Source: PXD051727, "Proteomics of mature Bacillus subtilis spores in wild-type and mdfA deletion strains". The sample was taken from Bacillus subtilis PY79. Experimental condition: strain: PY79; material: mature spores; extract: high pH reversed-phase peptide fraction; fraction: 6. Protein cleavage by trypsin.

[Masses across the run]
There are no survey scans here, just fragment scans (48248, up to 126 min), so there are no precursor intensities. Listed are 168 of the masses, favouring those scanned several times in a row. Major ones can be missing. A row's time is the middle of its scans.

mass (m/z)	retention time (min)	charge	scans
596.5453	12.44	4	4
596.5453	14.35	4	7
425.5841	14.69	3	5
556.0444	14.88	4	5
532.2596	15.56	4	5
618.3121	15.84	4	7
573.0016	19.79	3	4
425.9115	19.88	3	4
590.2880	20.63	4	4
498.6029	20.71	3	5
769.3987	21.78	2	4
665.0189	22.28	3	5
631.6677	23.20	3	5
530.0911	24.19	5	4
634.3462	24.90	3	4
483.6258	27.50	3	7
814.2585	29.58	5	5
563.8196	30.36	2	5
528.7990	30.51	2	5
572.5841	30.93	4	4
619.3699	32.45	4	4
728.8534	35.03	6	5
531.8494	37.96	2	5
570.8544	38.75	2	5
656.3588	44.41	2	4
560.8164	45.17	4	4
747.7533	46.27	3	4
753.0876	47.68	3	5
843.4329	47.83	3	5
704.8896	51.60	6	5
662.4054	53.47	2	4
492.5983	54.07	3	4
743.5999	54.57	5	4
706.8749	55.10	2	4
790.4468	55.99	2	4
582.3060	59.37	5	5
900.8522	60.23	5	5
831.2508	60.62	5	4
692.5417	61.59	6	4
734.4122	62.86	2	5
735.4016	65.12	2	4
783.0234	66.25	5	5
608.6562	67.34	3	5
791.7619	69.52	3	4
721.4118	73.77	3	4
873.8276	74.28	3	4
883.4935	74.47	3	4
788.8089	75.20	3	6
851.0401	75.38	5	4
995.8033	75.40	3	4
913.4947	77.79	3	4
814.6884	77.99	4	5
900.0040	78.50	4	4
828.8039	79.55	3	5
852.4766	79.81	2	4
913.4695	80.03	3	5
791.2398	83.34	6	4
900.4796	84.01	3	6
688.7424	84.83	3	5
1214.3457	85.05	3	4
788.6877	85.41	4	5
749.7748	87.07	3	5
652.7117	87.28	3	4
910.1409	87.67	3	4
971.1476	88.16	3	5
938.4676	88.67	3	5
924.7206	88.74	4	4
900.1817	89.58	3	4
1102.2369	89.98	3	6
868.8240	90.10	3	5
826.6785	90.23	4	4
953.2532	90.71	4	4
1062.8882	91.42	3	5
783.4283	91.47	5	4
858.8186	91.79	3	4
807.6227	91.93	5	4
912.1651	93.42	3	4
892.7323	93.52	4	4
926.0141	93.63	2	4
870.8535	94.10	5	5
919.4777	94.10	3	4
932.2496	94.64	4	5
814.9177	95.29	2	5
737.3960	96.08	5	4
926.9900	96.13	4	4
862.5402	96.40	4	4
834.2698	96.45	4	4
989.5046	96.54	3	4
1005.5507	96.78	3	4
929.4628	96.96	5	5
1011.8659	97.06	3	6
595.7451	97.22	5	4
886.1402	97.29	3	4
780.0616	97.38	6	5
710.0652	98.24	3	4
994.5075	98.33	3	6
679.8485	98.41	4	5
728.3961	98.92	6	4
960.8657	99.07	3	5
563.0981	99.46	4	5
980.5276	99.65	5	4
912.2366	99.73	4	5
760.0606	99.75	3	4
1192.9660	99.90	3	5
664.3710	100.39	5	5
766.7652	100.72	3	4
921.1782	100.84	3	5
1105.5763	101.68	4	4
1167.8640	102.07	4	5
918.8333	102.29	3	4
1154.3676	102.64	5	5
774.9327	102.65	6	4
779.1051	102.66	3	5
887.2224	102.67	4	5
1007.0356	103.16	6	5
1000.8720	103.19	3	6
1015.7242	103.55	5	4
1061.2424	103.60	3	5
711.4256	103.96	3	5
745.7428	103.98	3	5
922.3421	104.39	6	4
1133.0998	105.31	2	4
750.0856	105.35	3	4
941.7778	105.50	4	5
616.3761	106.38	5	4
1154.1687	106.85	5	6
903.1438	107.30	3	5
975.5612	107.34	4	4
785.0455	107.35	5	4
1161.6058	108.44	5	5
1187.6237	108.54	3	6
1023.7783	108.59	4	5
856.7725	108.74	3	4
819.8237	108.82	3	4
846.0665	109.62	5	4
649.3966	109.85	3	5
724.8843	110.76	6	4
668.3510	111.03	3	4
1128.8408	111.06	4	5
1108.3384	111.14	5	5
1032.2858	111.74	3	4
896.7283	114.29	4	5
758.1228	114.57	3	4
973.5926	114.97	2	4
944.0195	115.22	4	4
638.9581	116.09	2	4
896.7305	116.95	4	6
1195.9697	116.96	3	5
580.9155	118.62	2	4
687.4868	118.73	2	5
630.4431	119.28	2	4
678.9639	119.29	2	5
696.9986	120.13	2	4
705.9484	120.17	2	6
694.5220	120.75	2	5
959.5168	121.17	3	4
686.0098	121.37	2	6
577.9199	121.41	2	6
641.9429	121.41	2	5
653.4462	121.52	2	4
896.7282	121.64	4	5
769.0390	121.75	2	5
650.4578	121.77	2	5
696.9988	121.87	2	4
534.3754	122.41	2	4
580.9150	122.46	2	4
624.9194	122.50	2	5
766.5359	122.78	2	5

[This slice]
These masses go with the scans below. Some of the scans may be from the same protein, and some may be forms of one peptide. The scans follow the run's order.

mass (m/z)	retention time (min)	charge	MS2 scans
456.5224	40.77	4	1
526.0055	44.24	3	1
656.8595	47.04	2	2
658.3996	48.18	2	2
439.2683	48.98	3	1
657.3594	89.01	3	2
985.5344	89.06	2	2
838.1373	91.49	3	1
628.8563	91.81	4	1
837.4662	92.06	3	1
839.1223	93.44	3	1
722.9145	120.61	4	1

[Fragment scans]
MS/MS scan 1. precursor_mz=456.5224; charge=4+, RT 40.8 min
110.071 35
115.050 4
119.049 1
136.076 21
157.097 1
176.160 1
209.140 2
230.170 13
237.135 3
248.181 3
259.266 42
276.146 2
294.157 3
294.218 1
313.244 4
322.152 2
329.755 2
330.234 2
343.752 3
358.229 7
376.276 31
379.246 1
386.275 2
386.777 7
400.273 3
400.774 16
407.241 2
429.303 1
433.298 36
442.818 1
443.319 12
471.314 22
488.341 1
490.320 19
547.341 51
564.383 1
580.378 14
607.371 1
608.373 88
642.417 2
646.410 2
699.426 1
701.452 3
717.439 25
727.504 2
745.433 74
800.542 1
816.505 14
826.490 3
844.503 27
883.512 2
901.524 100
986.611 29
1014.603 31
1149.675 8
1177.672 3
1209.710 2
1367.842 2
Possible sequences:
1) (tmt)-GAIHHVGLYVGGGK(tmt) | confident, 99%
Labelled peaks: 901.52 -> b7+, 608.37 -> b4+, 745.43 -> b5+, 547.34 -> y4+, 433.30 -> y2+, 110.07 -> imm(H), 376.28 -> y1+, 1014.60 -> b8+, 986.61 -> a8+, 844.50 -> b6+, 717.44 -> a5+, 471.31 -> b3+, 136.08 -> imm(Y), 490.32 -> y3+, 580.38 -> a4+, 816.51 -> a6+, 230.17 -> intact tag, 443.32 -> a3+, 1149.68 -> a9+, 358.23 -> b2+, 115.05 -> int(GG), 1177.67 -> b9+, 826.49 -> b6-H2O+, 237.14 -> int(HV), 294.16 -> int(HVG), 209.14 -> int(HV-CO), 646.41 -> y5+, 407.24 -> int(HVGL), 330.23 -> a2+, 883.51 -> b7-H2O+, 157.10 -> int(VG)

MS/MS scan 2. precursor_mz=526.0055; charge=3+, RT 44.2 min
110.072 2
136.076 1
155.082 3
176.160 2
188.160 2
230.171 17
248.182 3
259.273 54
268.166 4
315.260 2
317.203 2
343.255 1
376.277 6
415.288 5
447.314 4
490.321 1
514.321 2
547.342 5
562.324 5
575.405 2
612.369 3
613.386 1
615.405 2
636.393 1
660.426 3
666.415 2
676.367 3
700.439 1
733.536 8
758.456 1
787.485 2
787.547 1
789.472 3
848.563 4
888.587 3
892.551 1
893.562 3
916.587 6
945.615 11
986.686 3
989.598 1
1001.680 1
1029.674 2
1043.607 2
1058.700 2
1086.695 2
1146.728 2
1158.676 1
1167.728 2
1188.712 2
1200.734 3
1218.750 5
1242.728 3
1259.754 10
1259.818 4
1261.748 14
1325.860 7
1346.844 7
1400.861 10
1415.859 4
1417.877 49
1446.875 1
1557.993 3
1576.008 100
Possible sequences:
1) (tmt)-SLK(tmt)ELGNK(tmt) | probable, 90%
Labelled peaks: 1576.01 -> precursor+, 230.17 -> intact tag, 916.59 -> b4+, 376.28 -> y1+, 547.34 -> y3+, 1259.82 -> y7+, 1200.73 -> b7+, 660.43 -> y4+, 789.47 -> y5+, 1029.67 -> b5+, 1146.73 -> y6+, 1058.70 -> a6+, 317.20 -> b1+, 1086.70 -> b6+, 1001.68 -> a5+, 490.32 -> y2+, 787.55 -> b3+

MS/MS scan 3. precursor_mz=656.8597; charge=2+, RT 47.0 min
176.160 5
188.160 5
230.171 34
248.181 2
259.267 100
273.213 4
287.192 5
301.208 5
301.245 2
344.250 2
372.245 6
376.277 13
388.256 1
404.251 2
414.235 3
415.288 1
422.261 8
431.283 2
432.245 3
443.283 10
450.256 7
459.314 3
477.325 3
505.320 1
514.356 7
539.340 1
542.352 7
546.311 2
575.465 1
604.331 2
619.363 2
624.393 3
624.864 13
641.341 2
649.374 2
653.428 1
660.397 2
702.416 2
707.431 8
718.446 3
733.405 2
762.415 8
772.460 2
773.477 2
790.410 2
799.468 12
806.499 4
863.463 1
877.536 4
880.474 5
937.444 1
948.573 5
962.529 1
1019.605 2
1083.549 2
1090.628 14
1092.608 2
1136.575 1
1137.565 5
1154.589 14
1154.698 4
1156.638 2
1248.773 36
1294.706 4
Possible sequences:
1) (tmt)-GYPGWM(ox)K(tmt) | probable, 90%
Labelled peaks: 230.17 -> intact tag, 624.86 -> precursor-CH4SO++, 376.28 -> y1+, 799.47 -> y5-CH4SO+, 422.26 -> a2+, 762.42 -> a5+, 450.26 -> b2+, 287.19 -> b1+, 459.31 -> y2-CH4SO+, 702.42 -> y4-CH4SO+, 790.41 -> b5+, 604.33 -> b4+, 937.44 -> b6+, 962.53 -> y6-CH4SO+, 863.46 -> y5+

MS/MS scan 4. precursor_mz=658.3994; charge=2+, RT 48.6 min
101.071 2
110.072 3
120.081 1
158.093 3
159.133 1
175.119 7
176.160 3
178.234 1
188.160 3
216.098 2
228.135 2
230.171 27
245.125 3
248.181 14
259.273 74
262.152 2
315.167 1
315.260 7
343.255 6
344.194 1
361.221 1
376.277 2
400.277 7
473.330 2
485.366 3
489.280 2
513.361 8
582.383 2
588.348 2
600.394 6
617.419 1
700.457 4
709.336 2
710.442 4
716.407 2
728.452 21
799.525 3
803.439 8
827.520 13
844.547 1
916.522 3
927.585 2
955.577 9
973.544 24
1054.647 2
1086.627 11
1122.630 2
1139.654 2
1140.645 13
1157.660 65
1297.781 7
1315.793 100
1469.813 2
Possible sequences:
1) (tmt)-LGISQVQVSR | confident, 99%
Labelled peaks: 1315.79 -> precursor+, 230.17 -> intact tag, 973.54 -> y9+, 728.45 -> b5+, 827.52 -> b6+, 955.58 -> b7+, 803.44 -> y7+, 513.36 -> b3+, 315.26 -> a1+, 175.12 -> y1+, 400.28 -> b2+, 600.39 -> b4+, 343.26 -> b1+, 710.44 -> b5-H2O+, 700.46 -> a5+, 916.52 -> y8+, 245.13 -> y2-NH3+, 485.37 -> a3+, 799.53 -> a6+, 158.09 -> y1-NH3+, 1054.65 -> b8+, 101.07 -> imm(Q), 927.59 -> a7+, 716.41 -> y6+, 588.35 -> y5+, 262.15 -> y2+, 582.38 -> b4-H2O+, 489.28 -> y4+, 361.22 -> y3+, 315.17 -> int(SQV), 344.19 -> y3-NH3+

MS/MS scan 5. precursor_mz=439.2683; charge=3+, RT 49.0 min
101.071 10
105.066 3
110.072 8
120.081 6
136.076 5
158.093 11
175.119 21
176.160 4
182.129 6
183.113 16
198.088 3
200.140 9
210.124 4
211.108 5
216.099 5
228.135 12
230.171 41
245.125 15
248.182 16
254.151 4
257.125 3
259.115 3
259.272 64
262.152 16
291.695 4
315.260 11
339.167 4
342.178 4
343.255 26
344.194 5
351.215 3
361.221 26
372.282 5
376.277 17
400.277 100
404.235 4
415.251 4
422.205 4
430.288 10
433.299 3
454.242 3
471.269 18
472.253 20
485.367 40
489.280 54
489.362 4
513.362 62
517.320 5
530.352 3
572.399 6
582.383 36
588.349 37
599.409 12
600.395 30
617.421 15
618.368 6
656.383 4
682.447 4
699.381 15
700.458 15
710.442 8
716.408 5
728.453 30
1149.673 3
Same neutral mass as scan 4, in a different charge state and at about the same time. Shared peaks include that scan's b4+, b5+, y1+, y2+, y3+, y4+, y5+ and y6+.
Possible sequences:
1) (tmt)-LGISQVQVSR | confident, 99%
Labelled peaks: 400.28 -> b2+, 513.36 -> b3+, 489.28 -> y4+, 230.17 -> intact tag, 485.37 -> a3+, 588.35 -> y5+, 582.38 -> b4-H2O+, 600.40 -> b4+, 728.45 -> b5+, 343.26 -> b1+, 361.22 -> y3+, 175.12 -> y1+, 472.25 -> y4-NH3+, 471.27 -> y4-H2O+, 262.15 -> y2+, 245.13 -> y2-NH3+, 700.46 -> a5+, 699.38 -> y6-NH3+, 228.14 -> int(QV), 315.26 -> a1+, 158.09 -> y1-NH3+, 101.07 -> imm(Q), 200.14 -> int(QV-CO), 710.44 -> b5-H2O+, 572.40 -> a4+, 716.41 -> y6+, 372.28 -> a2+, 344.19 -> y3-NH3+, 216.10 -> int(SQ), 198.09 -> int(SQ-H2O)

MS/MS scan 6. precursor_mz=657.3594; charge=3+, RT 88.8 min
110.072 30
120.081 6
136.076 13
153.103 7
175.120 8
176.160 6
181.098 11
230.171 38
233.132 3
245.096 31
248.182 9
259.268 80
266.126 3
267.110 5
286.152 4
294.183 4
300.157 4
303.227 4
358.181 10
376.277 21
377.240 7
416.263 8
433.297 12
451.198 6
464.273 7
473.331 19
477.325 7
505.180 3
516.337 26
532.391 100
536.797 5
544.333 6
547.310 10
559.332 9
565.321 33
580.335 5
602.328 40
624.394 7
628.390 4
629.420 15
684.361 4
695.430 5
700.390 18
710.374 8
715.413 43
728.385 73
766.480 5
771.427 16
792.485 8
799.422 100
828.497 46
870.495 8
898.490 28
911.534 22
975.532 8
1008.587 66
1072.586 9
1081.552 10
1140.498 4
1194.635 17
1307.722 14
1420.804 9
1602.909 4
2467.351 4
Possible sequences:
1) (tmt)-FSTYAVPM(ox)IIGEIQR | confident, 99%
Labelled peaks: 799.42 -> b5+, 728.39 -> b4+, 1008.59 -> y9-CH4SO+, 828.50 -> y7+, 715.41 -> y6+, 602.33 -> y5+, 230.17 -> intact tag, 565.32 -> b3+, 898.49 -> b6+, 911.53 -> y8-CH4SO+, 700.39 -> a4+, 771.43 -> a5+, 136.08 -> imm(Y), 358.18 -> int(PM(ox)I), 547.31 -> b3-H2O+, 1072.59 -> y9+, 710.37 -> b4-H2O+, 416.26 -> y3+, 175.12 -> y1+, 870.50 -> a6+, 975.53 -> y8+, 464.27 -> b2+, 377.24 -> b1+, 120.08 -> imm(F), 536.80 -> y9++, 286.15 -> y2-NH3+, 300.16 -> int(IGE)

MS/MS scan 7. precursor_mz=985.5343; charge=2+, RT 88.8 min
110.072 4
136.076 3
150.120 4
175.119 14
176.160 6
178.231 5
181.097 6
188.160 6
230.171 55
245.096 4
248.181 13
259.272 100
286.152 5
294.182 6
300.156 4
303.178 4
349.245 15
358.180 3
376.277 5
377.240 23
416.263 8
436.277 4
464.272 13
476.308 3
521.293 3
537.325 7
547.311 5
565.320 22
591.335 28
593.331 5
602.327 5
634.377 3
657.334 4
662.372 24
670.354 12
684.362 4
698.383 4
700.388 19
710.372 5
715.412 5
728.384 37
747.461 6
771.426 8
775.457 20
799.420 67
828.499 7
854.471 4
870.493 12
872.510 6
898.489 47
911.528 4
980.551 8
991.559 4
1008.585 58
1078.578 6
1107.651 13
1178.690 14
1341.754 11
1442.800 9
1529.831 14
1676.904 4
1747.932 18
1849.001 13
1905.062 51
Same neutral mass as scan 6, at another charge and at about the same time. Shared peaks include that scan's b4+, b5+, b6+, y1+, y3+, y5+, y6+ and y7+.
Possible sequences:
1) (tmt)-FSTYAVPM(ox)IIGEIQR | confident, 99%
Labelled peaks: 799.42 -> b5+, 1008.59 -> y9-CH4SO+, 230.17 -> intact tag, 898.49 -> b6+, 728.38 -> b4+, 377.24 -> b1+, 565.32 -> b3+, 700.39 -> a4+, 349.25 -> a1+, 1529.83 -> y14-CH4SO+, 175.12 -> y1+, 1178.69 -> y11-CH4SO+, 464.27 -> b2+, 1107.65 -> y10-CH4SO+, 870.49 -> a6+, 1341.75 -> y12-CH4SO+, 1442.80 -> y13-CH4SO+, 771.43 -> a5+, 416.26 -> y3+, 537.33 -> a3+, 828.50 -> y7+, 1078.58 -> b8-CH4SO+, 286.15 -> y2-NH3+, 602.33 -> y5+, 547.31 -> b3-H2O+, 710.37 -> b4-H2O+, 715.41 -> y6+, 657.33 -> int(PM(ox)IIGE), 911.53 -> y8-CH4SO+, 436.28 -> a2+, 698.38 -> y6-NH3+, 300.16 -> int(IGE), 303.18 -> y2+, 136.08 -> imm(Y), 358.18 -> int(PM(ox)I)

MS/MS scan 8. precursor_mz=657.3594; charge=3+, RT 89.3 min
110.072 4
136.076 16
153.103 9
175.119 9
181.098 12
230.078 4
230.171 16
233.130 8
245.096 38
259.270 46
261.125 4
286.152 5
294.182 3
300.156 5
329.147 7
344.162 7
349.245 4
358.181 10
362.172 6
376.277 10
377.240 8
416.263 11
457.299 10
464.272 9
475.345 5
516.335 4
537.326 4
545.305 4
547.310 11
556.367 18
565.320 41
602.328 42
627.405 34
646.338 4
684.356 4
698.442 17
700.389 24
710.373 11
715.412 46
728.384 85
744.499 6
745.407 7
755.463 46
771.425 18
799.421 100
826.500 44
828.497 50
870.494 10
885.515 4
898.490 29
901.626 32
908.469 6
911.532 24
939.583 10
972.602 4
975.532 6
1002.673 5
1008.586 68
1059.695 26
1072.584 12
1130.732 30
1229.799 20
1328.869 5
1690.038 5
The same precursor as scan 6. The peaks in common include scan 6's b6+, y1+, y3+, y5+, y6+, y7+, y8+ and y9+.
Possible sequences:
1) (tmt)-FSTYAVPM(ox)IIGEIQR | confident, 99%
Labelled peaks: 799.42 -> b5+, 728.38 -> b4+, 1008.59 -> y9-CH4SO+, 828.50 -> y7+, 715.41 -> y6+, 602.33 -> y5+, 565.32 -> b3+, 245.10 -> int(PM(ox)), 898.49 -> b6+, 911.53 -> y8-CH4SO+, 700.39 -> a4+, 771.43 -> a5+, 136.08 -> imm(Y), 230.17 -> intact tag, 1072.58 -> y9+, 547.31 -> b3-H2O+, 710.37 -> b4-H2O+, 416.26 -> y3+, 870.49 -> a6+, 358.18 -> int(PM(ox)I), 175.12 -> y1+, 464.27 -> b2+, 377.24 -> b1+, 975.53 -> y8+, 286.15 -> y2-NH3+, 300.16 -> int(IGE), 545.31 -> y4+, 537.33 -> a3+, 349.25 -> a1+

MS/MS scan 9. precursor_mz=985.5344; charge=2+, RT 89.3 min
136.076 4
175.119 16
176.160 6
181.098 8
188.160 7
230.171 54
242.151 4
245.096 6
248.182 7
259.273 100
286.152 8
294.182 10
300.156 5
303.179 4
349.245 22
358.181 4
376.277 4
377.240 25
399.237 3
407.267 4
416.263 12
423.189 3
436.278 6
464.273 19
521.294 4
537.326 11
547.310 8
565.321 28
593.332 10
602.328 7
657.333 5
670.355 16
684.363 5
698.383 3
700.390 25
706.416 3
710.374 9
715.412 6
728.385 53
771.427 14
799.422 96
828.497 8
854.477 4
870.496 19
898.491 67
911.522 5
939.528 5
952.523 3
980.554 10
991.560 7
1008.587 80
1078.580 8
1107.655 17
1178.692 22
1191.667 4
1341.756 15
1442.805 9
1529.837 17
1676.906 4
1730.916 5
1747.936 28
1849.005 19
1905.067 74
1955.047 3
Same precursor as scan 7. Recurring here: that scan's b5+, b6+, y1+, y2+, y3+, y5+, y6+ and y7+.
Possible sequences:
1) (tmt)-FSTYAVPM(ox)IIGEIQR | confident, 99%
Labelled peaks: 799.42 -> b5+, 1008.59 -> y9-CH4SO+, 898.49 -> b6+, 230.17 -> intact tag, 728.39 -> b4+, 565.32 -> b3+, 377.24 -> b1+, 700.39 -> a4+, 349.25 -> a1+, 1178.69 -> y11-CH4SO+, 464.27 -> b2+, 870.50 -> a6+, 1529.84 -> y14-CH4SO+, 1107.66 -> y10-CH4SO+, 175.12 -> y1+, 1341.76 -> y12-CH4SO+, 771.43 -> a5+, 416.26 -> y3+, 537.33 -> a3+, 1442.81 -> y13-CH4SO+, 710.37 -> b4-H2O+, 828.50 -> y7+, 286.15 -> y2-NH3+, 1078.58 -> b8-CH4SO+, 547.31 -> b3-H2O+, 602.33 -> y5+, 436.28 -> a2+, 715.41 -> y6+, 300.16 -> int(IGE), 657.33 -> int(PM(ox)IIGE), 1191.67 -> b9-CH4SO+, 358.18 -> int(PM(ox)I), 136.08 -> imm(Y), 303.18 -> y2+, 399.24 -> y3-NH3+, 698.38 -> y6-NH3+, 423.19 -> int(STYA)

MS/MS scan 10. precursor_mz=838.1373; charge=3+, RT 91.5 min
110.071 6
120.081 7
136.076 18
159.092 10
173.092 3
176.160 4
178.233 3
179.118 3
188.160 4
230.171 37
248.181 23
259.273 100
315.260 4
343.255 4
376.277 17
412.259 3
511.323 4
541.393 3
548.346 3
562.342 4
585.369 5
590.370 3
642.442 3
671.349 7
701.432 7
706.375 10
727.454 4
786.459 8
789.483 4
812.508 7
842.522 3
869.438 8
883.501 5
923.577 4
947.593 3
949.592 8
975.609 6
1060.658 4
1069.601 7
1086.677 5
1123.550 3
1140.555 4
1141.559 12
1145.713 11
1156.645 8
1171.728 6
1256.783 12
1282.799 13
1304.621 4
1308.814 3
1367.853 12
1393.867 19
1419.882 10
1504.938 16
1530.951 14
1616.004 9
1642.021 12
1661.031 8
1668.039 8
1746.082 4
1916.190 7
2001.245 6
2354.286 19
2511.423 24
Possible sequences:
1) (tmt)-VLVTAEQGEWVSVIVPSQPSR selected as M+2 | likely, 75%
2) other | unlikely, 25%
Labelled peaks: 230.17 -> intact tag, 159.09 -> imm(W), 1156.65 -> b9+, 671.35 -> y6+, 1069.60 -> y10+, 883.50 -> y8+, 642.44 -> b4+, 842.52 -> b6+, 541.39 -> b3+

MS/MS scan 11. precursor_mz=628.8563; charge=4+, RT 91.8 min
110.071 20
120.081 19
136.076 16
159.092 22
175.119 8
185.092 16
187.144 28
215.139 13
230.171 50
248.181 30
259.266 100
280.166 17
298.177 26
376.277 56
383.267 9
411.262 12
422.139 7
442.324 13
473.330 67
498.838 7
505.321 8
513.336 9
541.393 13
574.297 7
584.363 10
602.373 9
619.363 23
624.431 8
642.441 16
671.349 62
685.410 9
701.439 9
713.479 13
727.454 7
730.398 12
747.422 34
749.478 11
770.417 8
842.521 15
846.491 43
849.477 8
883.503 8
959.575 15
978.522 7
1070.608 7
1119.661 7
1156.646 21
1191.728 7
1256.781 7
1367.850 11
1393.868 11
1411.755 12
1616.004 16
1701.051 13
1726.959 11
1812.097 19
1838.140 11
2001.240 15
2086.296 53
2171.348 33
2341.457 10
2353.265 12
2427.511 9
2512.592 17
Possible sequences:
1) (tmt)-VLVTAEQGEWVSVIVPSQPSR selected as M+2 | confident, 99%
Labelled peaks: 671.35 -> y6+, 230.17 -> intact tag, 159.09 -> imm(W), 1156.65 -> b9+, 642.44 -> b4+, 842.52 -> b6+, 713.48 -> b5+, 442.32 -> b2+, 541.39 -> b3+, 883.50 -> y8+, 175.12 -> y1+, 770.42 -> y7+, 624.43 -> b4-H2O+, 574.30 -> y5+

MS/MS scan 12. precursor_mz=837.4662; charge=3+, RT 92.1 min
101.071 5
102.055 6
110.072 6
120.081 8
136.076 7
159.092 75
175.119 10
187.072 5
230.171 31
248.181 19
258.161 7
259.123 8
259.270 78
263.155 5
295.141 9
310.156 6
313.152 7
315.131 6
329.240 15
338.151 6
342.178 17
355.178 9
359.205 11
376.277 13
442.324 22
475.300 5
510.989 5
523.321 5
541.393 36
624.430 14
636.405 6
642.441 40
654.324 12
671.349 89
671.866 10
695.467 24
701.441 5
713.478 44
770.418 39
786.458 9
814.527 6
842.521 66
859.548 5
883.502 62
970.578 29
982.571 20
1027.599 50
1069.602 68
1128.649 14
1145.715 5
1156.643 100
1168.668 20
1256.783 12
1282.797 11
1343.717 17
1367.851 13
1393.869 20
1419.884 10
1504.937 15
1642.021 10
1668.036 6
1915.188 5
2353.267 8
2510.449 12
Possible sequences:
1) (tmt)-VLVTAEQGEWVSVIVPSQPSR | confident, 99%
Labelled peaks: 1156.64 -> b9+, 671.35 -> y6+, 159.09 -> imm(W), 1069.60 -> y10+, 842.52 -> b6+, 883.50 -> y8+, 1027.60 -> b8+, 713.48 -> b5+, 642.44 -> b4+, 770.42 -> y7+, 541.39 -> b3+, 230.17 -> intact tag, 970.58 -> b7+, 695.47 -> b5-H2O+, 442.32 -> b2+, 1168.67 -> y11+, 982.57 -> y9+, 342.18 -> y3-NH3+, 329.24 -> b1+, 624.43 -> b4-H2O+, 1128.65 -> a9+, 654.32 -> y6-NH3+, 359.21 -> y3+, 175.12 -> y1+, 295.14 -> int(PSQ-H2O), 313.15 -> int(PSQ), 814.53 -> a6+, 102.06 -> imm(E), 315.13 -> int(EQG), 187.07 -> int(GE), 101.07 -> imm(Q)

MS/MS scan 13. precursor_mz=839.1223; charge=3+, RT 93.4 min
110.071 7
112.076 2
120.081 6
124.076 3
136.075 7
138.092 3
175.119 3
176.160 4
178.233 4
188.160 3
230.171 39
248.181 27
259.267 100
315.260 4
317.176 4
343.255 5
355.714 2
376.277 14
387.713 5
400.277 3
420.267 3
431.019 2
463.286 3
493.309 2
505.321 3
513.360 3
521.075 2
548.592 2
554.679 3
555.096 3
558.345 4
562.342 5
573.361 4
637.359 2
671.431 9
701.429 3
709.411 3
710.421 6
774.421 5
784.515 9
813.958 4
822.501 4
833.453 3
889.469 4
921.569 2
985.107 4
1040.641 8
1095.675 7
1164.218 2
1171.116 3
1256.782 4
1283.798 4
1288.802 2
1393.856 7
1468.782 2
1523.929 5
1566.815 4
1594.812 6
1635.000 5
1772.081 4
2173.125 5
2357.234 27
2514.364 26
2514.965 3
Possible sequences: unknown

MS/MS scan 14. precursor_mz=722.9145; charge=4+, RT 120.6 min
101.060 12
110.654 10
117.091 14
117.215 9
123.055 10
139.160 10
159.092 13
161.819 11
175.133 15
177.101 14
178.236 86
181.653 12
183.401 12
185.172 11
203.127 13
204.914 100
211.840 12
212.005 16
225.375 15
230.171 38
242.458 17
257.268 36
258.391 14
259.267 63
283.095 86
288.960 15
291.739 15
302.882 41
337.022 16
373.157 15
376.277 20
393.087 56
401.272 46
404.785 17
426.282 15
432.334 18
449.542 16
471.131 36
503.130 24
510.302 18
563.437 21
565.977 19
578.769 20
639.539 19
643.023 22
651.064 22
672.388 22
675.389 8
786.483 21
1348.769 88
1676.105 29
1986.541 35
Possible sequences: unidentified

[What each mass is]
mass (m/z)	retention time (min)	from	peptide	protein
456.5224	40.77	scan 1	(tmt)-GAIHHVGLYVGGGK(tmt)	ykfC
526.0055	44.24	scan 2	(tmt)-SLK(tmt)ELGNK(tmt)	sigF
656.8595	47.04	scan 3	(tmt)-GYPGWM(ox)K(tmt)	ykfC
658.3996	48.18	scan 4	(tmt)-LGISQVQVSR	sigF
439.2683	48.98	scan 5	(tmt)-LGISQVQVSR	sigF
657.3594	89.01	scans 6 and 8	(tmt)-FSTYAVPM(ox)IIGEIQR	sigF
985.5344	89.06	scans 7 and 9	(tmt)-FSTYAVPM(ox)IIGEIQR	sigF
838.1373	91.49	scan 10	(tmt)-VLVTAEQGEWVSVIVPSQPSR selected as M+2 (uncertain)	ykfC, if the peptide is right
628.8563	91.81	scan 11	(tmt)-VLVTAEQGEWVSVIVPSQPSR selected as M+2	ykfC
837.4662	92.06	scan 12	(tmt)-VLVTAEQGEWVSVIVPSQPSR	ykfC
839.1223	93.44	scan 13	unknown	-
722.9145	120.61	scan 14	unknown	-

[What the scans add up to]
- Scans 1, 3, 11 and 12: 3 peptides of Gamma-D-glutamyl-L-lysine dipeptidyl-peptidase (ykfC, O35010). These scans cover residues 64-84, 89-95 and 249-262 of its 296 residues. Scan 10 may belong here too.
- Scans 2, 4, 5, 6, 7, 8 and 9: 3 peptides of RNA polymerase sigma-F factor (sigF, P07860). These scans cover residues 85-99, 112-119 and 228-237 of its 255 residues.